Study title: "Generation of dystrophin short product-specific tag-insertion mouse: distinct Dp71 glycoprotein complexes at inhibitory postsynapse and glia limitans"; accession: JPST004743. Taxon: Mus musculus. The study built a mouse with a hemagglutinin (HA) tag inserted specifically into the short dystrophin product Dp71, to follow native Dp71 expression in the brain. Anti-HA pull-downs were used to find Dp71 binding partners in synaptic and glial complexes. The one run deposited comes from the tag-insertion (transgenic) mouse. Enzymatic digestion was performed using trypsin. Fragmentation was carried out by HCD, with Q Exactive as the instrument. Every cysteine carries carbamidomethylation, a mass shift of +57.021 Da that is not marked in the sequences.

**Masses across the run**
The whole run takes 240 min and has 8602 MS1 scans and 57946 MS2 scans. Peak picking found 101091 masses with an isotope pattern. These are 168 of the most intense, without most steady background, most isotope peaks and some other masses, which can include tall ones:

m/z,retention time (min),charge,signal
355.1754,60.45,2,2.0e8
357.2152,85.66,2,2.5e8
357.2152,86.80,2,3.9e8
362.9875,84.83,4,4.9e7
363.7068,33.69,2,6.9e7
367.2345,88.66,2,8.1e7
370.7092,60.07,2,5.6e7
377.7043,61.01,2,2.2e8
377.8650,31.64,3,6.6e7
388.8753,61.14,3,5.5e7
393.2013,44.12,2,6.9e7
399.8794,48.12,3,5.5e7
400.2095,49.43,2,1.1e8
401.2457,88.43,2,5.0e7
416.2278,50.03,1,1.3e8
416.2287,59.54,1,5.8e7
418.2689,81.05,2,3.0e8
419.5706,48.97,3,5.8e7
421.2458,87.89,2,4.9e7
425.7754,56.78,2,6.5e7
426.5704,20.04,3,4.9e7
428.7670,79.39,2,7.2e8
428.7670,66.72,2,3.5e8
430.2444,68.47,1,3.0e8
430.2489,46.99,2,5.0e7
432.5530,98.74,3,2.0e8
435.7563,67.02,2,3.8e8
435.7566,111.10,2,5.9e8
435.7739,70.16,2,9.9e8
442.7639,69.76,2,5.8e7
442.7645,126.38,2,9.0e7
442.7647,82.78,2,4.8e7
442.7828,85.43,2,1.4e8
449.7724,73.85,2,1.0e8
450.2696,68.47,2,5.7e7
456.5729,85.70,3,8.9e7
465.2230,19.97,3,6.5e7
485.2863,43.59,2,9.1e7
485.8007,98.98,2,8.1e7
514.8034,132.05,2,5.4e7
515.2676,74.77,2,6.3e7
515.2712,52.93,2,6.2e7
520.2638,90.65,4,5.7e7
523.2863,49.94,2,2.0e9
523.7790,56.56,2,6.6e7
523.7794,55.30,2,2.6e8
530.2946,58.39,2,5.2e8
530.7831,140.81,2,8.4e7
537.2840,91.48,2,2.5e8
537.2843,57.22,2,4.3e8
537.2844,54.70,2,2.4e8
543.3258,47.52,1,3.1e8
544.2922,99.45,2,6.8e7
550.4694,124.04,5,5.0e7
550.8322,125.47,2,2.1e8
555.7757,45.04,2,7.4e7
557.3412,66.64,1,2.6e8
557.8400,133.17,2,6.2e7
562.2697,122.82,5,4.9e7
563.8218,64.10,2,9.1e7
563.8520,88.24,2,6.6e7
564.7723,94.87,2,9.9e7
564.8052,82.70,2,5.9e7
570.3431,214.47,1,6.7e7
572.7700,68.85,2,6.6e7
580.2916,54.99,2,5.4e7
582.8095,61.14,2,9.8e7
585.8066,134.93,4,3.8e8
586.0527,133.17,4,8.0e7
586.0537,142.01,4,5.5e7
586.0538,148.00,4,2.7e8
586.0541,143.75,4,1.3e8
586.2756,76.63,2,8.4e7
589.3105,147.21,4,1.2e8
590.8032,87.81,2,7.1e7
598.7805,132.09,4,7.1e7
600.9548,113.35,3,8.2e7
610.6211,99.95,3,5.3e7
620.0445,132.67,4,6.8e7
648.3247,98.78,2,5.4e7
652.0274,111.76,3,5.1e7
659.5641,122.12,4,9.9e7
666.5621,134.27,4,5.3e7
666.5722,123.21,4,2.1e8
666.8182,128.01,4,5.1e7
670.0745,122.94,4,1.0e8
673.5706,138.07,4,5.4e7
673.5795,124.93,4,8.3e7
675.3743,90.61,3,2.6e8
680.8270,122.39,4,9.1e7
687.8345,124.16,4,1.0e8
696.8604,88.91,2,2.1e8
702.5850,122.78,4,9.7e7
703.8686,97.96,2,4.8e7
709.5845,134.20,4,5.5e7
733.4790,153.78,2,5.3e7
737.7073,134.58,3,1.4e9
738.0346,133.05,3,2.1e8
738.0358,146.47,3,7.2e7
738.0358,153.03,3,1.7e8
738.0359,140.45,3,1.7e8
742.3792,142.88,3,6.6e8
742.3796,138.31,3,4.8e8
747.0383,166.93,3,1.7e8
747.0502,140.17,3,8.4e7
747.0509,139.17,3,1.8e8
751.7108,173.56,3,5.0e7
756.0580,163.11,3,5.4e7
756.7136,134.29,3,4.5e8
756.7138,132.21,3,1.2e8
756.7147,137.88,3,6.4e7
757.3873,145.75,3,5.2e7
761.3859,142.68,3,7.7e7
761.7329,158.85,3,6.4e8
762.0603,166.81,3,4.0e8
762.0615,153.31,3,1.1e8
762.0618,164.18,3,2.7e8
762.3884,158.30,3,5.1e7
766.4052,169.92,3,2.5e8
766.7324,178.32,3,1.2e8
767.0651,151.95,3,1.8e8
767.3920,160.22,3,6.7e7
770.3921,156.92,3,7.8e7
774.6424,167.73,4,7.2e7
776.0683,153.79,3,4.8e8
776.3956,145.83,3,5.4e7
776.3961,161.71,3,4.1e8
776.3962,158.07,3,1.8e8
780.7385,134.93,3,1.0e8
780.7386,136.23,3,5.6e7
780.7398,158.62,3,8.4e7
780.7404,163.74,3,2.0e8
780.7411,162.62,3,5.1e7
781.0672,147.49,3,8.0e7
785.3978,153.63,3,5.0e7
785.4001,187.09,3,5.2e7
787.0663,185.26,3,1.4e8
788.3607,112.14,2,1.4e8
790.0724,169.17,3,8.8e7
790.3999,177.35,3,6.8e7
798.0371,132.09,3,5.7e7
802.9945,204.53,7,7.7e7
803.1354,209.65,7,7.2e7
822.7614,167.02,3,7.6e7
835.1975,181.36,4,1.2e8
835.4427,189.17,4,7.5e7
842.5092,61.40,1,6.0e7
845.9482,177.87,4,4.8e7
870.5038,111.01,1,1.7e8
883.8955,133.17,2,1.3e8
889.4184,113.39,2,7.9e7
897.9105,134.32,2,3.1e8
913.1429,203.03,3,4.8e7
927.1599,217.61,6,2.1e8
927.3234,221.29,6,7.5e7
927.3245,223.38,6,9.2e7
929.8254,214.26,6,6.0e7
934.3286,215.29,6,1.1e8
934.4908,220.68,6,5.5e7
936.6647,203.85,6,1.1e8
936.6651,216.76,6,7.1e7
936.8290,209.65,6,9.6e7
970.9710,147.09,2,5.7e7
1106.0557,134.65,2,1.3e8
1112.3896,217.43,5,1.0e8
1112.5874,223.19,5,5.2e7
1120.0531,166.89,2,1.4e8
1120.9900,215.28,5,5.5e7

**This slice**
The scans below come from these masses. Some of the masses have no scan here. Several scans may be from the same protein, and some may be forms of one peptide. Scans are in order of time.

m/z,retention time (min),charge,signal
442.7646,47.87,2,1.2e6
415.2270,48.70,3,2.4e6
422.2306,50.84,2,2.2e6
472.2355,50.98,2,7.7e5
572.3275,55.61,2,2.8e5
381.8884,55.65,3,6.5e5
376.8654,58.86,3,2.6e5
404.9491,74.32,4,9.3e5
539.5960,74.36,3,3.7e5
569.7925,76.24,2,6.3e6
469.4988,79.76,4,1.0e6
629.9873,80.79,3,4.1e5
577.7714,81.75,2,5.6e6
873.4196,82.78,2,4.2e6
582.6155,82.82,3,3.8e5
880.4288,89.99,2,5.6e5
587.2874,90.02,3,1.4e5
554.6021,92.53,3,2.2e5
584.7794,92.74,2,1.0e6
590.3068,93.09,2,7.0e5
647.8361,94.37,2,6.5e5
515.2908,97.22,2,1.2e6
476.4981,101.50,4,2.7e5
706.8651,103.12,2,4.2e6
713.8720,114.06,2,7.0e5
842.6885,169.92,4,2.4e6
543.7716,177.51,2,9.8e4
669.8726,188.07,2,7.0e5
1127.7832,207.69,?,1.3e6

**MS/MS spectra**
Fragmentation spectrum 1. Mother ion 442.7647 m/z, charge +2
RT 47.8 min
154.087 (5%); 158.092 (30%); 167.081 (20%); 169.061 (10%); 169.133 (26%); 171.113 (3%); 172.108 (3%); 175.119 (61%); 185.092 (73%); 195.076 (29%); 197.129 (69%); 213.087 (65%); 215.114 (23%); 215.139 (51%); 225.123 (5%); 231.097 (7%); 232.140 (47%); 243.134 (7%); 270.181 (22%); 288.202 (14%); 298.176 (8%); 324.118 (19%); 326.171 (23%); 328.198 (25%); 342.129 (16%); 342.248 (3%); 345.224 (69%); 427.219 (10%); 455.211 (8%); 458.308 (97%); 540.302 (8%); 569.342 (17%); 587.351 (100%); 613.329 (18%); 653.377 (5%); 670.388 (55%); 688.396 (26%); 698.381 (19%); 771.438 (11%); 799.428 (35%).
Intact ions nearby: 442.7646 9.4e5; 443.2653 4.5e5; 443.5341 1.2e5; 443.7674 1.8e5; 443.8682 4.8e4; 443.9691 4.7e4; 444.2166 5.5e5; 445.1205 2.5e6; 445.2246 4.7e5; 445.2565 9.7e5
Matches: unidentified

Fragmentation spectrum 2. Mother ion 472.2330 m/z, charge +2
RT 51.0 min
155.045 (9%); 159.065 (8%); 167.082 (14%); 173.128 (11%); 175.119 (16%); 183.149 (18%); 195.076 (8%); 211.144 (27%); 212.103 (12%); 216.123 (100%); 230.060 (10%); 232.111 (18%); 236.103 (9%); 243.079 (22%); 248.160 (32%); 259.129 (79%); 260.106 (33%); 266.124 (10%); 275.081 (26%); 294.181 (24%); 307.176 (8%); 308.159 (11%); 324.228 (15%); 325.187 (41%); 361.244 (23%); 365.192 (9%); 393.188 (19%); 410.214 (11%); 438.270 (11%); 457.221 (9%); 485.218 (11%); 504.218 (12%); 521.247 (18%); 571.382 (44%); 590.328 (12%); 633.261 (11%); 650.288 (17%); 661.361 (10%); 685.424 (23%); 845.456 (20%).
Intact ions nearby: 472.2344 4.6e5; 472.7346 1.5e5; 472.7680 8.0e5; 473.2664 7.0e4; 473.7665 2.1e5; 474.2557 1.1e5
Matches: {"(fo)-LNHQEFK": "very low, 25%"}
From: Spectrin alpha chain, non-erythrocytic 1 (Sptan1, P16546), if the peptide is right
Annotation: 294.18 -> y2, 393.19 -> b3, 521.25 -> b4, 650.29 -> b5, 504.22 -> b4-NH3, 633.26 -> b5-NH3, 365.19 -> a3

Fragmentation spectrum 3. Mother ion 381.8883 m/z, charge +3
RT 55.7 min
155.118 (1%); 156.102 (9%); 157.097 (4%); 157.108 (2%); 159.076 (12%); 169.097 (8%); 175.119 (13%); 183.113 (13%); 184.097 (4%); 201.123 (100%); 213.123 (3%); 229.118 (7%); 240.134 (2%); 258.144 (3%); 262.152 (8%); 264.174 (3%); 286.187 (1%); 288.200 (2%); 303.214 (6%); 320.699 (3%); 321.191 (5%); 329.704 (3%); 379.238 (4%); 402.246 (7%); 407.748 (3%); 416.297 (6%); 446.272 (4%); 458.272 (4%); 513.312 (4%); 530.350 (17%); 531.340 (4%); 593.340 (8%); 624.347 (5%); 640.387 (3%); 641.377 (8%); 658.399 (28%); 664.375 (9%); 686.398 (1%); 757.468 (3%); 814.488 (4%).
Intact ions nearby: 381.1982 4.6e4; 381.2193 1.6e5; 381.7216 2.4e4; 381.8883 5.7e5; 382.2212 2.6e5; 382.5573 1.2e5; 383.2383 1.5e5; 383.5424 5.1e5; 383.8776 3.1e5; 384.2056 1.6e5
Matches: {"DLTGVQNLRK": "high, 99%"}
From: Spectrin alpha chain, non-erythrocytic 1 (Sptan1, P16546)
Annotation: 201.12 -> a2, 658.40 -> y5, 159.08 -> int TG, 641.38 -> y5-NH3, 229.12 -> b2, 416.30 -> y3, 303.21 -> y2, 321.19 -> y5-NH3++, 814.49 -> y7, 458.27 -> y8++, 157.10 -> int GV, 513.31 -> y4-NH3, 379.24 -> y6++, 258.14 -> int TGV, 407.75 -> y7++, 329.70 -> y5++, 757.47 -> y6, 240.13 -> int TGV-H2O, 286.19 -> y2-NH3

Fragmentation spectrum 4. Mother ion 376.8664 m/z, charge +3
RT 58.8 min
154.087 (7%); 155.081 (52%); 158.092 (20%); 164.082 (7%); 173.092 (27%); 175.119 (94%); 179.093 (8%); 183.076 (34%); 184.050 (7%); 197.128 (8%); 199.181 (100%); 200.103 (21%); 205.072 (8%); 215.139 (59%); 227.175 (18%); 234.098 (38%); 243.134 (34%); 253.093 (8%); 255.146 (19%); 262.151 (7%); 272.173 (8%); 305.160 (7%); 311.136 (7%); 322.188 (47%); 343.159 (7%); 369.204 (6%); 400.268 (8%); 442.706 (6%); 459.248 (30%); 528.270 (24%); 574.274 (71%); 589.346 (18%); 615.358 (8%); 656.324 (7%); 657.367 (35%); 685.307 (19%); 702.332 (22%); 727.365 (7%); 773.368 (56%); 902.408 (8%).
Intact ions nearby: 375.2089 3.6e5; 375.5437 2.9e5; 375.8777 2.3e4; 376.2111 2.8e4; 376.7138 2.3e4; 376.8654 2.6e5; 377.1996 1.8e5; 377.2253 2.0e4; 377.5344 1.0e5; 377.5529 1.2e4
Matches: {"LLEAQS(fo)HFR": "fairly high, 90%"}
From: Spectrin alpha chain, non-erythrocytic 1 (Sptan1, P16546)
Annotation: 199.18 -> a2, 175.12 -> y1, 574.27 -> y4, 215.14 -> int LE-CO, 773.37 -> y6, 322.19 -> y2, 243.13 -> int LE, 459.25 -> y3, 702.33 -> y5, 200.10 -> int AQ, 158.09 -> y1-NH3, 685.31 -> y5-NH3, 227.18 -> b2, 902.41 -> y7, 253.09 -> int S(fo)H, 343.16 -> y5-NH3++, 305.16 -> y2-NH3, 442.71 -> y7-H2O++

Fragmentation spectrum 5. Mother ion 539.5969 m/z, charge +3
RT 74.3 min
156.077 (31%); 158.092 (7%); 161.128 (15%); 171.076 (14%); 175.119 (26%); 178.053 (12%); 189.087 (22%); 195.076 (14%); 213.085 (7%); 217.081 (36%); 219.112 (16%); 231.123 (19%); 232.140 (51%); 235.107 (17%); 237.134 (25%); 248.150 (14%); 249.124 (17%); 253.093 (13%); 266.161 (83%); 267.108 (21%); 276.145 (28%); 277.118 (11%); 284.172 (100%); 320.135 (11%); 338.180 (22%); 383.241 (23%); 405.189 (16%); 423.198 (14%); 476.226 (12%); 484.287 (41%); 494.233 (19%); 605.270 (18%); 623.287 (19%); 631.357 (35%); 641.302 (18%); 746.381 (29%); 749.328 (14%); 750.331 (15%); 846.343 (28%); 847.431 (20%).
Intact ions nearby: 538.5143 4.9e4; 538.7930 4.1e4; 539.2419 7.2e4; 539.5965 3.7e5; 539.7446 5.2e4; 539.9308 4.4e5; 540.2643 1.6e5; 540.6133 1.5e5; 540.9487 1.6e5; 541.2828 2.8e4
Matches: {"(fo)-KHEAFETDFTVHK": "fairly high, 85%"}
From: Spectrin alpha chain, non-erythrocytic 1 (Sptan1, P16546)
Annotation: 284.17 -> y2, 266.16 -> a2, 484.29 -> y4, 217.08 -> int TD, 631.36 -> y5, 746.38 -> y6, 276.15 -> b2-H2O, 237.13 -> int VH, 383.24 -> y3, 189.09 -> int TD-CO, 338.18 -> int TVH, 267.11 -> int HE, 847.43 -> y7, 494.23 -> b4, 623.29 -> b5-H2O, 641.30 -> b5, 249.12 -> int FT, 219.11 -> int AF, 405.19 -> b3-H2O, 423.20 -> b3, 476.23 -> b4-H2O, 277.12 -> int FE

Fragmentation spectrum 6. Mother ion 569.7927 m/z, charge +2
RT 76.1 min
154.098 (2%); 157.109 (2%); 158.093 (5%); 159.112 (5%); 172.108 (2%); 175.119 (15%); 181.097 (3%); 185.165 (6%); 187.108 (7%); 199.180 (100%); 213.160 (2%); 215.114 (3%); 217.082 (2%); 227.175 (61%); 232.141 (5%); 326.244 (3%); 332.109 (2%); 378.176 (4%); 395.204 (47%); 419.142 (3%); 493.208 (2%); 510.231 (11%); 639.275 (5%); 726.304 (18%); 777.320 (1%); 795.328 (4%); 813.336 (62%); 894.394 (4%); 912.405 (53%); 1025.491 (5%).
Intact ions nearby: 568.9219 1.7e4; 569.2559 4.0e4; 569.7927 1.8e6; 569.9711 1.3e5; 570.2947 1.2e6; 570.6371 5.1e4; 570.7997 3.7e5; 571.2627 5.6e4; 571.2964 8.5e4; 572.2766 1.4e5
Matches: {"LLVSSEDYGR": "high, 99%"}
From: Spectrin alpha chain, non-erythrocytic 1 (Sptan1, P16546)
Annotation: 199.18 -> a2, 813.34 -> y7, 227.18 -> b2, 912.41 -> y8, 395.20 -> y3, 726.30 -> y6, 175.12 -> y1, 510.23 -> y4, 187.11 -> int VS, 185.17 -> int LV-CO, 159.11 -> int VS-CO, 158.09 -> y1-NH3, 639.28 -> y5, 1025.49 -> y9, 232.14 -> y2, 378.18 -> y3-NH3, 894.39 -> y8-H2O, 795.33 -> y7-H2O, 419.14 -> int SSED, 215.11 -> y2-NH3, 326.24 -> b3, 213.16 -> int LV, 332.11 -> int SED, 493.21 -> y4-NH3, 157.11 -> y1-H2O, 217.08 -> int SE

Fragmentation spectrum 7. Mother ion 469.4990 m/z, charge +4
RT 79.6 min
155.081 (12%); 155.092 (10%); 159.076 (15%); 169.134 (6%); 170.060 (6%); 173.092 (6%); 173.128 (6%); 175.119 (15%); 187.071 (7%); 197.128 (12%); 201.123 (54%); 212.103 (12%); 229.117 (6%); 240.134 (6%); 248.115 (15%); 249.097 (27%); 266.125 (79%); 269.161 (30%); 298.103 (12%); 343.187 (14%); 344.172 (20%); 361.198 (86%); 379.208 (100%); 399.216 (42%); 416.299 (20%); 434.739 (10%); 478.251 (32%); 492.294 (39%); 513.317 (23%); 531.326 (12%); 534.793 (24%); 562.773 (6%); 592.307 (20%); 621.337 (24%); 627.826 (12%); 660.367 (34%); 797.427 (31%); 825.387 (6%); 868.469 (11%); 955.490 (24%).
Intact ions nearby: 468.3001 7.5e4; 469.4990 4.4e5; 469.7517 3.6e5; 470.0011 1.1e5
Matches: {"HQLLEADISAHEDRLK": "high, 99%"}
From: Spectrin alpha chain, non-erythrocytic 1 (Sptan1, P16546)
Annotation: 379.21 -> b3, 361.20 -> b3-H2O, 266.13 -> b2, 201.12 -> int IS, 399.22 -> y6++, 492.29 -> b4, 660.37 -> y5, 478.25 -> y8++, 797.43 -> y6, 249.10 -> b2-NH3, 621.34 -> b5, 534.79 -> y9++, 955.49 -> y8, 513.32 -> y4-H2O, 416.30 -> y3, 592.31 -> y10++, 159.08 -> int SA, 248.12 -> b2-H2O, 531.33 -> y4, 627.83 -> y11++, 868.47 -> y7, 434.74 -> y7++, 187.07 -> int AD, 229.12 -> int DI, 173.13 -> int IS-CO

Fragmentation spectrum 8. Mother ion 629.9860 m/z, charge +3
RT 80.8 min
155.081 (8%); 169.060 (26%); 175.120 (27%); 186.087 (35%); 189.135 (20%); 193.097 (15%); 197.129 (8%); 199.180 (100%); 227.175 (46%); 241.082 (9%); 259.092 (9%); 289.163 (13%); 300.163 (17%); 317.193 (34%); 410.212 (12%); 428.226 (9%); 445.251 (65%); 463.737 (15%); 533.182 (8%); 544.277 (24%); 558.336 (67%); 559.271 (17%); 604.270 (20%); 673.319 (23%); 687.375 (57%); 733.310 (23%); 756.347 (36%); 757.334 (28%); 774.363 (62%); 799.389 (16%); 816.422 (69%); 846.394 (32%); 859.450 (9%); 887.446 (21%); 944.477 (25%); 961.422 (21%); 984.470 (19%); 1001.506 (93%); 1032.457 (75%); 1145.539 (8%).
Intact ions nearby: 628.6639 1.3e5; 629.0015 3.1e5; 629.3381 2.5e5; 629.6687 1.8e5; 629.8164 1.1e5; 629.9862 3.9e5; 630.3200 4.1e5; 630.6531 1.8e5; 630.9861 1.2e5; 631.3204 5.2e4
Matches: {"KLSDDNTIGQEEIQQR(me)": "fairly high, 90%"}
From: Spectrin alpha chain, non-erythrocytic 1 (Sptan1, P16546)
Annotation: 1001.51 -> y8, 816.42 -> y6, 558.34 -> y4, 445.25 -> y3, 774.36 -> b7, 687.38 -> y5, 756.35 -> b7-H2O, 186.09 -> int GQ, 317.19 -> y2, 757.33 -> b7-NH3, 944.48 -> b9, 673.32 -> b6, 887.45 -> b8, 189.14 -> y1, 984.47 -> y8-NH3, 300.16 -> y2-NH3, 559.27 -> b5, 799.39 -> y6-NH3, 463.74 -> b9-H2O++, 259.09 -> int EE, 428.23 -> y3-NH3, 241.08 -> int EE-H2O, 859.45 -> a8

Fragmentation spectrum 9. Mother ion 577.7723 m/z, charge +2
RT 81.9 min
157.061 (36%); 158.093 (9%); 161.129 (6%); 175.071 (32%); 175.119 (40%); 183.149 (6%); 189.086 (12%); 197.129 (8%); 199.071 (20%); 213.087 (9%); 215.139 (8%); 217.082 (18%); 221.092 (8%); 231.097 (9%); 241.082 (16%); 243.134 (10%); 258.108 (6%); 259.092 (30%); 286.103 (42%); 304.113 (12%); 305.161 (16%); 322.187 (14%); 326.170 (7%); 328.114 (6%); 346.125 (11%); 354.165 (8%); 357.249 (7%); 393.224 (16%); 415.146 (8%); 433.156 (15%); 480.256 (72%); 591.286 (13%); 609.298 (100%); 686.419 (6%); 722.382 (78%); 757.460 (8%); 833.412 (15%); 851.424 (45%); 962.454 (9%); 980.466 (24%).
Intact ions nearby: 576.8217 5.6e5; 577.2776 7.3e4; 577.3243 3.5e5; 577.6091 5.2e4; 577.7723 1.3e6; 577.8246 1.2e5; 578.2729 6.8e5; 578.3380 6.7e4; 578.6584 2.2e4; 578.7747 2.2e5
Matches: {"SSEEIESAFR": "high, 99%"}
From: Spectrin alpha chain, non-erythrocytic 1 (Sptan1, P16546)
Annotation: 609.30 -> y5, 722.38 -> y6, 480.26 -> y4, 851.42 -> y7, 286.10 -> b3-H2O, 175.12 -> y1, 157.06 -> b2-H2O, 175.07 -> b2, 259.09 -> int EE, 980.47 -> y8, 199.07 -> int SE-H2O, 217.08 -> int SE, 241.08 -> int EE-H2O, 305.16 -> y2-NH3, 393.22 -> y3, 433.16 -> b4, 833.41 -> y7-H2O, 322.19 -> y2, 591.29 -> y5-H2O, 304.11 -> b3, 189.09 -> int SE-CO, 346.13 -> int SEE, 243.13 -> int EI, 962.45 -> y8-H2O, 158.09 -> y1-NH3, 231.10 -> int EE-CO, 415.15 -> b4-H2O, 215.14 -> int EI-CO, 328.11 -> int SEE-H2O

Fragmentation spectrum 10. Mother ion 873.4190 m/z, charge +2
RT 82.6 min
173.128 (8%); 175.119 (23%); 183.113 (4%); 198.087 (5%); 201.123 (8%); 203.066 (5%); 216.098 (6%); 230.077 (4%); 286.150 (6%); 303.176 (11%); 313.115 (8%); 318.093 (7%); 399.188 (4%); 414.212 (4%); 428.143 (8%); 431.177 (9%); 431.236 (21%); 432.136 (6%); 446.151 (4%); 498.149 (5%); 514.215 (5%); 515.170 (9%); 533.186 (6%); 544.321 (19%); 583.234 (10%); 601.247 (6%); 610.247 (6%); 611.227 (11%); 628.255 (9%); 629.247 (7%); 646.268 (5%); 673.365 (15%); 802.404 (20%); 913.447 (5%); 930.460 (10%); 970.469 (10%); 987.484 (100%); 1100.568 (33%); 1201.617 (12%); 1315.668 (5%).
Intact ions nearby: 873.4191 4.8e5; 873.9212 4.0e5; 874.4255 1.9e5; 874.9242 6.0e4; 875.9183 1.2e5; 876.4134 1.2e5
Matches: {"LSDDNTIGQEEIQQR": "high, 99%"}
From: Spectrin alpha chain, non-erythrocytic 1 (Sptan1, P16546)
Annotation: 987.48 -> y8, 1100.57 -> y9, 175.12 -> y1, 431.24 -> y3, 802.40 -> y6, 544.32 -> y4, 673.37 -> y5, 1201.62 -> y10, 303.18 -> y2, 930.46 -> y7, 628.26 -> b6-H2O, 431.18 -> b4, 201.12 -> b2, 173.13 -> a2, 629.25 -> b6-NH3, 318.09 -> int SDD, 216.10 -> int NT, 286.15 -> y2-NH3, 432.14 -> int SDDN, 646.27 -> b6, 203.07 -> int SD, 1315.67 -> y11, 198.09 -> int NT-H2O, 183.11 -> b2-H2O, 414.21 -> y3-NH3, 446.15 -> int DDNT, 230.08 -> int DN

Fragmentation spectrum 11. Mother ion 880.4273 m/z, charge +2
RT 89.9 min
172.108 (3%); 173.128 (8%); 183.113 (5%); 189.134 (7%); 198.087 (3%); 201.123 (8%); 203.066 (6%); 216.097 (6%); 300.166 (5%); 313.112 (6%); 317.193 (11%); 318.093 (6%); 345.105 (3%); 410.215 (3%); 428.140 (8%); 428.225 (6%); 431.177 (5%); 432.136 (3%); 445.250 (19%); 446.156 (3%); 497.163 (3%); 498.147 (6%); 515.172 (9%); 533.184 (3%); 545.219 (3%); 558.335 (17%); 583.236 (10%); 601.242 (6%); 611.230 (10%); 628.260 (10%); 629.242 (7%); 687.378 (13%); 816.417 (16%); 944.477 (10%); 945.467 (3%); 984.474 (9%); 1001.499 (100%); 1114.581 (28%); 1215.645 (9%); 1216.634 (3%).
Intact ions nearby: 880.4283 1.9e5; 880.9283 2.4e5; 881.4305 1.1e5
Against scan 10, the neutral mass is about 14.02 Da heavier. The peaks in common include scan 10's b2 and b4. Moved by the same mass: scan 10's y1 to 189.13, y2 to 317.19, y3 to 445.25, y4 to 558.34, y5 to 687.38.
Matches: {"LSDDNTIGQEEIQQR(me)": "fairly high, 90%"}
From: Spectrin alpha chain, non-erythrocytic 1 (Sptan1, P16546)
Annotation: 1001.50 -> y8, 1114.58 -> y9, 445.25 -> y3, 558.34 -> y4, 816.42 -> y6, 687.38 -> y5, 317.19 -> y2, 944.48 -> y7, 628.26 -> b6-H2O, 984.47 -> y8-NH3, 1215.65 -> y10, 173.13 -> a2, 201.12 -> b2, 189.13 -> y1, 629.24 -> b6-NH3, 203.07 -> int SD, 428.23 -> y3-NH3, 216.10 -> int NT, 318.09 -> int SDD, 431.18 -> b4, 300.17 -> y2-NH3, 183.11 -> b2-H2O, 432.14 -> int SDDN, 345.11 -> int DDN, 172.11 -> y1-NH3, 198.09 -> int NT-H2O, 545.22 -> b5

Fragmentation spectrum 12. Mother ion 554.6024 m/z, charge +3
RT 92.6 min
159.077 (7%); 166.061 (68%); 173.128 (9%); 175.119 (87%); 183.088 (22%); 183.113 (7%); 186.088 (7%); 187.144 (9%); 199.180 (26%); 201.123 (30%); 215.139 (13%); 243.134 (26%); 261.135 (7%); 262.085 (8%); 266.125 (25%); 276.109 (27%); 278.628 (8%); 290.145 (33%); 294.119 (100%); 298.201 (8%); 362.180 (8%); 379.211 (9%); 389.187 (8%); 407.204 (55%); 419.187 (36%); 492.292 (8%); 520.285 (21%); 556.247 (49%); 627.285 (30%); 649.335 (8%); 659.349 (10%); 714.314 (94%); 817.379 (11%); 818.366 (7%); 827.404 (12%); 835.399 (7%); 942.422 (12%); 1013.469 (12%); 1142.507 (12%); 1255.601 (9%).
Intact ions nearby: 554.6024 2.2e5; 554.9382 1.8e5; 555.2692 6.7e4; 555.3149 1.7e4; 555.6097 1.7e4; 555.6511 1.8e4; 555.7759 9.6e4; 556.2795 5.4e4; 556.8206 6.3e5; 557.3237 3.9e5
Matches: {"(fo)-HQLLEADISAHEDR": "fairly high, 90%"}
From: Spectrin alpha chain, non-erythrocytic 1 (Sptan1, P16546)
Annotation: 294.12 -> b2, 714.31 -> y6, 175.12 -> y1, 166.06 -> b1, 407.20 -> b3, 556.25 -> y4, 419.19 -> y3, 290.15 -> y2, 201.12 -> int IS, 627.29 -> y5, 276.11 -> b2-H2O, 243.13 -> int LE, 266.13 -> a2, 520.29 -> b4, 215.14 -> int LE-CO, 827.40 -> y7, 1013.47 -> y9, 1142.51 -> y10, 942.42 -> y8, 817.38 -> b7-H2O, 379.21 -> a3, 1255.60 -> y11, 173.13 -> int IS-CO, 492.29 -> a4, 278.63 -> y4++, 649.34 -> b5, 389.19 -> b3-H2O, 183.11 -> int IS-H2O, 818.37 -> b7-NH3, 159.08 -> int SA, 835.40 -> b7

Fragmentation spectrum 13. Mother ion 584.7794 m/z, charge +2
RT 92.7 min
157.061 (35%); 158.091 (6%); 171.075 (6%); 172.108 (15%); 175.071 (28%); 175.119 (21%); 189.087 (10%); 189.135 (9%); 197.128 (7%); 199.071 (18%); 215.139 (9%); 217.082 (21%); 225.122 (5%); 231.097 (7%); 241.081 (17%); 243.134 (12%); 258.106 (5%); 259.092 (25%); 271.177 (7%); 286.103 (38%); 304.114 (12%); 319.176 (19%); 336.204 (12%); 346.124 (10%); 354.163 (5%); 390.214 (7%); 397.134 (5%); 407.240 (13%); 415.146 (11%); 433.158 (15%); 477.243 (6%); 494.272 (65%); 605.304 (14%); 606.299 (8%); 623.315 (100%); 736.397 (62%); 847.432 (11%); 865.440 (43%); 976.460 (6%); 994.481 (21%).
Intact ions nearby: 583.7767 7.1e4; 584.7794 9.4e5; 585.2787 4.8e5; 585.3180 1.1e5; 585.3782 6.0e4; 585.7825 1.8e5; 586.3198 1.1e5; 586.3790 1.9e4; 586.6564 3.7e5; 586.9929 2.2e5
Compared with scan 9, this peptide measures about 14.01 Da heavier. Recurring here: scan 9's b2, b3 and b4. Moved by the same mass: scan 9's y1 to 189.14, y2 to 336.20, y3 to 407.24, y4 to 494.27, y5 to 623.32.
Matches: {"SSEEIESAFR(me)": "fairly high, 85%"}
From: Spectrin alpha chain, non-erythrocytic 1 (Sptan1, P16546)
Annotation: 623.32 -> y5, 494.27 -> y4, 736.40 -> y6, 865.44 -> y7, 286.10 -> b3-H2O, 157.06 -> b2-H2O, 175.07 -> b2, 259.09 -> int EE, 217.08 -> int SE, 994.48 -> y8, 319.18 -> y2-NH3, 199.07 -> int SE-H2O, 241.08 -> int EE-H2O, 172.11 -> y1-NH3, 433.16 -> b4, 605.30 -> y5-H2O, 407.24 -> y3, 243.13 -> int EI, 304.11 -> b3, 336.20 -> y2, 847.43 -> y7-H2O, 415.15 -> b4-H2O, 346.12 -> int SEE, 189.09 -> int SE-CO, 215.14 -> int EI-CO, 189.14 -> y1, 390.21 -> y3-NH3, 231.10 -> int EE-CO, 477.24 -> y4-NH3, 225.12 -> int EI-H2O

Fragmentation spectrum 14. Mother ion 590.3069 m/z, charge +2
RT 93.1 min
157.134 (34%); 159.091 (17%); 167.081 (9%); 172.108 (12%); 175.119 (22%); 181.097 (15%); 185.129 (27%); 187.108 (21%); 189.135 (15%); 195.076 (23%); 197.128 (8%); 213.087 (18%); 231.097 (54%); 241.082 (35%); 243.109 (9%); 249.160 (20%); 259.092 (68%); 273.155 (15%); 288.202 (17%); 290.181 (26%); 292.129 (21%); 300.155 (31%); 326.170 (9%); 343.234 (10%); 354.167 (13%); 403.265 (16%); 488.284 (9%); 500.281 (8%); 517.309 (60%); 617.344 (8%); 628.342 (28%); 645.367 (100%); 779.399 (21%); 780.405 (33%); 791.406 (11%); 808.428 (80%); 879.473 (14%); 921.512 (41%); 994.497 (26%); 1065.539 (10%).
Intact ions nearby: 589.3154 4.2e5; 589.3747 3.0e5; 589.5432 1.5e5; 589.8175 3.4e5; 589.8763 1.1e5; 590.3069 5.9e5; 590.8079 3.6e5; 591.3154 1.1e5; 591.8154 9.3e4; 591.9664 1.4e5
Matches: {"EELYQNLTR(me)": "fairly high, 90%"}
From: Spectrin alpha chain, non-erythrocytic 1 (Sptan1, P16546)
Annotation: 645.37 -> y5, 808.43 -> y6, 259.09 -> b2, 517.31 -> y4, 231.10 -> a2, 921.51 -> y7, 241.08 -> b2-H2O, 628.34 -> y5-NH3, 290.18 -> y2, 292.13 -> int YQ, 403.27 -> y3, 273.16 -> y2-NH3, 189.14 -> y1, 354.17 -> b3-H2O, 172.11 -> y1-NH3, 791.41 -> y6-NH3, 243.11 -> int QN, 500.28 -> y4-NH3

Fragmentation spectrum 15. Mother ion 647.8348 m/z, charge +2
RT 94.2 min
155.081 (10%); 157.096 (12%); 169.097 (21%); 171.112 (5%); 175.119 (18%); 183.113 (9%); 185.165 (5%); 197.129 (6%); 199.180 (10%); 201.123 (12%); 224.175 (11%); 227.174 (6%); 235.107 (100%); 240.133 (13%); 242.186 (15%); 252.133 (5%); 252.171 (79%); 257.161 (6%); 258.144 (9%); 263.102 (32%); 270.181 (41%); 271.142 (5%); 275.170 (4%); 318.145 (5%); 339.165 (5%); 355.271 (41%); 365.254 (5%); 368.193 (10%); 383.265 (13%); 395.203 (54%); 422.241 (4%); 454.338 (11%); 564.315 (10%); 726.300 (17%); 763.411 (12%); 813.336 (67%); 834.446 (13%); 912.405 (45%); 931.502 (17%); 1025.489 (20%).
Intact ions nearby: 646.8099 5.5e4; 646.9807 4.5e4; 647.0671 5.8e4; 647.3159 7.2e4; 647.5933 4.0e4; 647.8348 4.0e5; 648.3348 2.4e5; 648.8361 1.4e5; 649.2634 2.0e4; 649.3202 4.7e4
Compared with scan 6, the neutral mass is about 156.08 Da heavier. Shared peaks include that scan's y1, y3, y6, y7, y8 and y9. Shifted by that mass: that scan's b2 to 383.27 (b3 here).
Matches: {"(fo)-KLLVSSEDYGR": "medium, 80%", "K(fo)LLVSSEDYGR": "very low, 5%"}
The site of the modification is ambiguous.
From: Spectrin alpha chain, non-erythrocytic 1 (Sptan1, P16546)
Annotation (best match): 252.17 -> b2-H2O, 813.34 -> y7, 395.20 -> y3, 912.41 -> y8, 270.18 -> b2, 355.27 -> a3, 1025.49 -> y9, 175.12 -> y1, 726.30 -> y6, 242.19 -> a2, 383.27 -> b3, 157.10 -> b1, 199.18 -> int LL-CO, 227.17 -> int LL, 365.25 -> b3-H2O

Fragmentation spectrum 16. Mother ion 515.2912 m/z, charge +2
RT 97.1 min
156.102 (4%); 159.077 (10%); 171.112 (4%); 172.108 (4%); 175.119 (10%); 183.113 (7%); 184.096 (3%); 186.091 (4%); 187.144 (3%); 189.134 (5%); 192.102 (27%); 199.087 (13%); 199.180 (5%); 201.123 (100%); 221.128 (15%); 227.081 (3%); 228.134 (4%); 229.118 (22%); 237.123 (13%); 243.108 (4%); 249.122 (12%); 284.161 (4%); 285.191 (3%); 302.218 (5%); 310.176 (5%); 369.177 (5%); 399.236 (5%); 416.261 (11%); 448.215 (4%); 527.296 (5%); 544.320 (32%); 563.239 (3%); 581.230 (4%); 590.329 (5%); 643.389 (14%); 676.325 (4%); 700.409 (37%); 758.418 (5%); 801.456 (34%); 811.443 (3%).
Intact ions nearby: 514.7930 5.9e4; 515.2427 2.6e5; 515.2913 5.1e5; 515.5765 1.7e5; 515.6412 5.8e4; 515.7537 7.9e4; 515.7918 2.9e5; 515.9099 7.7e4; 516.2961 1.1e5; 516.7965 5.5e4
Compared with scan 3, the neutral mass is about 114.08 Da lighter. Shared peaks include that scan's b2. Moved by the same mass: scan 3's y2 to 189.13 (y1 here), y3 to 302.22 (y2 here), y5 to 544.32 (y4 here), y6 to 643.39 (y5 here), y7 to 700.41 (y6 here).
Matches: {"DLTGVQNLR(me)": "fairly high, 90%"}
From: Spectrin alpha chain, non-erythrocytic 1 (Sptan1, P16546)
Annotation: 201.12 -> a2, 700.41 -> y6, 801.46 -> y7, 544.32 -> y4, 229.12 -> b2, 643.39 -> y5, 416.26 -> y3, 159.08 -> int TG, 302.22 -> y2, 399.24 -> y3-NH3, 527.30 -> y4-NH3, 189.13 -> y1, 369.18 -> b4-H2O, 228.13 -> int VQ, 172.11 -> y1-NH3, 243.11 -> int QN, 285.19 -> y2-NH3

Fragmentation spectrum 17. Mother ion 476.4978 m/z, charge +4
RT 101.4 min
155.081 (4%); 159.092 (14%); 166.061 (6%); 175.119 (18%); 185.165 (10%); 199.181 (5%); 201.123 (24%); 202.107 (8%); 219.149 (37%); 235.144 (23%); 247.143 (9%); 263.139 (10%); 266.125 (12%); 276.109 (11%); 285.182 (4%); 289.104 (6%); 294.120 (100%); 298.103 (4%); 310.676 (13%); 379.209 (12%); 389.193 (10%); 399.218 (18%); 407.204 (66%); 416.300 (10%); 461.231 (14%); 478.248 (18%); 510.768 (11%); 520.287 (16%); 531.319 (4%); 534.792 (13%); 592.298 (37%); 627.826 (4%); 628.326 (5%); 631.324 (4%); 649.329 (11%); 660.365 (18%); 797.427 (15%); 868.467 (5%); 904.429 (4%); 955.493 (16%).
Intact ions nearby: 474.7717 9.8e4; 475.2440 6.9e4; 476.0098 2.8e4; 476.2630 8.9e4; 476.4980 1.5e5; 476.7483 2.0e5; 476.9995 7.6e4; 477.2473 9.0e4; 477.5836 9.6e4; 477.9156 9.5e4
Against scan 7, the neutral mass is about 28.00 Da heavier. The peaks in common include scan 7's y6, y6++, y7, y8, y8++, y9++, y10++ and y11++. Moved by the same mass: scan 7's b2 to 294.12, b3 to 407.20, b4 to 520.29, b5 to 649.33.
Matches: {"(fo)-HQLLEADISAHEDRLK": "fairly high, 85%"}
From: Spectrin alpha chain, non-erythrocytic 1 (Sptan1, P16546)
Annotation: 294.12 -> b2, 407.20 -> b3, 592.30 -> y10++, 201.12 -> int IS, 660.37 -> y5, 399.22 -> y6++, 478.25 -> y8++, 955.49 -> y8, 520.29 -> b4, 797.43 -> y6, 534.79 -> y9++, 379.21 -> a3, 266.13 -> a2, 276.11 -> b2-H2O, 649.33 -> b5, 389.19 -> b3-H2O, 416.30 -> y3, 166.06 -> b1, 628.33 -> y11++ isotope, 868.47 -> y7, 531.32 -> y4, 631.32 -> b5-H2O, 627.83 -> y11++

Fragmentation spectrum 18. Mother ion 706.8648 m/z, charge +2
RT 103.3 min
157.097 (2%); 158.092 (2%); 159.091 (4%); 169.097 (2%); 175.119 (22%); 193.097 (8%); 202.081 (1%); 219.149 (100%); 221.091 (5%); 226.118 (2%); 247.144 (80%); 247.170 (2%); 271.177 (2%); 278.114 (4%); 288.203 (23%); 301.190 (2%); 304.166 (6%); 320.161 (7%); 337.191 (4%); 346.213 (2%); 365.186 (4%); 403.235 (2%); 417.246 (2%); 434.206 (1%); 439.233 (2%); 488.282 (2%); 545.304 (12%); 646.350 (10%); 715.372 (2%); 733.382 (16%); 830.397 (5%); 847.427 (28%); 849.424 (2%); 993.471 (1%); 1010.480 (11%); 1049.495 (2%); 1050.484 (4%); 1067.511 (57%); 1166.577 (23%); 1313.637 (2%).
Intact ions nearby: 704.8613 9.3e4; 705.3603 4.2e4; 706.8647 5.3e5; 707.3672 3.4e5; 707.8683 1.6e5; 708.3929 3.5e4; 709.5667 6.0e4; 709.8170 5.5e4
Matches: {"VFVGYNSTGAELR": "high, 99%"}
From: Synaptotagmin-1 (Syt1, P46096)
Annotation: 219.15 -> a2, 247.14 -> b2, 1067.51 -> y10, 847.43 -> y8, 288.20 -> y2, 1166.58 -> y11, 175.12 -> y1, 733.38 -> y7, 545.30 -> y5, 1010.48 -> y9, 646.35 -> y6, 193.10 -> int GY-CO, 320.16 -> int VGY, 304.17 -> int FVG, 830.40 -> y8-NH3, 221.09 -> int GY, 278.11 -> int YN, 1050.48 -> y10-NH3, 157.10 -> int VG, 403.24 -> b4, 1313.64 -> y12, 488.28 -> y4, 417.25 -> y3, 271.18 -> y2-NH3, 346.21 -> b3, 1049.50 -> y10-H2O, 715.37 -> y7-H2O, 158.09 -> y1-NH3, 202.08 -> int NS, 993.47 -> y9-NH3, 434.21 -> int VGYN

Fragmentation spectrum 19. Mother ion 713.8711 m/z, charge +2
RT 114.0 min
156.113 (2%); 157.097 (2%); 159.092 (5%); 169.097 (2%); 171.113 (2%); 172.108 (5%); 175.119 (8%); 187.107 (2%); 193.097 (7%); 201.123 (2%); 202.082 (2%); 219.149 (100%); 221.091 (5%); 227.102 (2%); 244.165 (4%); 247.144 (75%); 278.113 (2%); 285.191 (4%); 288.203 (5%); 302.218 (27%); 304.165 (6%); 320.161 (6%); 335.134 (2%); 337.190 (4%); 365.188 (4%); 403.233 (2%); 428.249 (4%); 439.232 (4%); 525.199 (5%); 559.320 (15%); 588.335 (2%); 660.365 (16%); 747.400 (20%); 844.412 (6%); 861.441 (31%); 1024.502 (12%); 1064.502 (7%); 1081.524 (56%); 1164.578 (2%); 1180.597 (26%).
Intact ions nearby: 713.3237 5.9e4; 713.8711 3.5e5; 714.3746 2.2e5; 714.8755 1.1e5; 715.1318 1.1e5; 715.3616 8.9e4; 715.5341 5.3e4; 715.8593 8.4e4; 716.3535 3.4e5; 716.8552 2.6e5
Against scan 18, the neutral mass is about 14.01 Da heavier. Recurring here: that scan's b2, b4, y1 and y2. Moved by the same mass: that scan's y5 to 559.32, y6 to 660.37, y7 to 747.40, y8 to 861.44, y9 to 1024.50.
Matches: {"VFVGYNSTGAE(me)LR": "medium, 70%", "VFVGYNSTGAELR(me)": "very low, 15%"}
The site of the modification is ambiguous.
From: Synaptotagmin-1 (Syt1, P46096)
Annotation (best match): 219.15 -> a2, 247.14 -> b2, 1081.52 -> y10, 861.44 -> y8, 1180.60 -> y11, 747.40 -> y7, 660.37 -> y6, 559.32 -> y5, 1024.50 -> y9, 175.12 -> y1, 193.10 -> int GY-CO, 1064.50 -> y10-NH3, 320.16 -> int VGY, 304.17 -> int FVG, 844.41 -> y8-NH3, 221.09 -> int GY, 288.20 -> y2, 403.23 -> b4, 335.13 -> int GYN, 157.10 -> int VG, 278.11 -> int YN, 202.08 -> int NS

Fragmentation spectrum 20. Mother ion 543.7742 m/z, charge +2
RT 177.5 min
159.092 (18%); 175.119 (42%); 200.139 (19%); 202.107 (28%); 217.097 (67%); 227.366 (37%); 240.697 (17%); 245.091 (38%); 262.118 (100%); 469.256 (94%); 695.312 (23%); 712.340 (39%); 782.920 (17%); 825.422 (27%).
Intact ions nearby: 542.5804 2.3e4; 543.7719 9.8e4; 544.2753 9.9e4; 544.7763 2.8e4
Matches: {"FNIQDFFR": "high, 99%"}
From: Unconventional myosin-IXa (Myo9a, Q8C170)
Annotation: 262.12 -> b2, 469.26 -> y3, 175.12 -> y1, 712.34 -> y5, 245.09 -> b2-NH3, 825.42 -> y6, 695.31 -> y5-NH3

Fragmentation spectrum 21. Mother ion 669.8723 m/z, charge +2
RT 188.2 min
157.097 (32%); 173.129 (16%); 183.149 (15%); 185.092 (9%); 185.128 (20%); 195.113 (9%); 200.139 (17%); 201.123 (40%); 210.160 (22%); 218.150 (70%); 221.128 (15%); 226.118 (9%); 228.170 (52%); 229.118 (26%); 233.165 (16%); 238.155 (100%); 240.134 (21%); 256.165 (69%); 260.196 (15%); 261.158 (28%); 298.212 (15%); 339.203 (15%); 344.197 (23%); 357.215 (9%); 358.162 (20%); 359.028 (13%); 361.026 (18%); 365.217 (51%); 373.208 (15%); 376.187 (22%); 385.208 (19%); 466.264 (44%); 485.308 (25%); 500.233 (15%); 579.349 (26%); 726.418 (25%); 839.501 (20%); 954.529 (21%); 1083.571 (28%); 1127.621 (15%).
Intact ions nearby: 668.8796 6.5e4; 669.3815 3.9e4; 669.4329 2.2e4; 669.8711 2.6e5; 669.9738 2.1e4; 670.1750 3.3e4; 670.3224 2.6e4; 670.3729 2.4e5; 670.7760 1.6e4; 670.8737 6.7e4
Matches: {"(fo)-KVEDLFLTFAK": "fairly high, 90%"}
From: Spectrin alpha chain, non-erythrocytic 1 (Sptan1, P16546)
Annotation: 238.16 -> b2-H2O, 218.15 -> y2, 256.17 -> b2, 228.17 -> a2, 365.22 -> y3, 466.26 -> y4, 201.12 -> y2-NH3, 157.10 -> b1, 261.16 -> int LF, 1083.57 -> y9, 229.12 -> int VE, 579.35 -> y5, 726.42 -> y6, 376.19 -> int DLF, 954.53 -> y8, 358.16 -> int EDL, 839.50 -> y7, 385.21 -> b3, 200.14 -> y2-H2O, 233.17 -> int LF-CO, 500.23 -> b4, 357.22 -> a3

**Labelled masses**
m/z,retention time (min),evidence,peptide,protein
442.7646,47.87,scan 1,unknown,-
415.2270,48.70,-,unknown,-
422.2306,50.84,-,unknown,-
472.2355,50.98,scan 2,(fo)-LNHQEFK (only a guess),"Sptan1, if the peptide is right"
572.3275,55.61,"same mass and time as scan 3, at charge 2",DLTGVQNLRK,Sptan1
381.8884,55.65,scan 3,DLTGVQNLRK,Sptan1
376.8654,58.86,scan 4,LLEAQS(fo)HFR,Sptan1
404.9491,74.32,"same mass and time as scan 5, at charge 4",(fo)-KHEAFETDFTVHK,Sptan1
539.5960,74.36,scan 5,(fo)-KHEAFETDFTVHK,Sptan1
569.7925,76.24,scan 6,LLVSSEDYGR,Sptan1
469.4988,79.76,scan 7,HQLLEADISAHEDRLK,Sptan1
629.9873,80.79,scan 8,KLSDDNTIGQEEIQQR(me),Sptan1
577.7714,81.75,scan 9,SSEEIESAFR,Sptan1
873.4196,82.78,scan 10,LSDDNTIGQEEIQQR,Sptan1
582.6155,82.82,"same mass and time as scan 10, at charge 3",LSDDNTIGQEEIQQR,Sptan1
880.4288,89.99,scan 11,LSDDNTIGQEEIQQR(me),Sptan1
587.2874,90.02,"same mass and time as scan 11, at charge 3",LSDDNTIGQEEIQQR(me),Sptan1
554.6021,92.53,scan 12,(fo)-HQLLEADISAHEDR,Sptan1
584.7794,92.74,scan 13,SSEEIESAFR(me),Sptan1
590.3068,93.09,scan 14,EELYQNLTR(me),Sptan1
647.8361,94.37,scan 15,(fo)-KLLVSSEDYGR (site uncertain),Sptan1
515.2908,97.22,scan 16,DLTGVQNLR(me),Sptan1
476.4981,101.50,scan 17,(fo)-HQLLEADISAHEDRLK,Sptan1
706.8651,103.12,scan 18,VFVGYNSTGAELR,Syt1
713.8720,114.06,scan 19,VFVGYNSTGAE(me)LR (site uncertain),Syt1
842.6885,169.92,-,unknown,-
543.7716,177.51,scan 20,FNIQDFFR,Myo9a
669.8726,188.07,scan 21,(fo)-KVEDLFLTFAK,Sptan1
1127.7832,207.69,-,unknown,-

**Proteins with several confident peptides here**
- Scans 3, 4, 5, 6, 7, 8, 9, 10, 11, 12, 13, 14, 15, 16, 17 and 21: 13 peptides of Spectrin alpha chain, non-erythrocytic 1 (Sptan1, P16546). These scans cover residues 1700-1715, 1784-1804, 1829-1844, 1911-1923, 2079-2098, 2405-2414 and 2427-2435 of its 2472 residues. Scan 2 may belong here too.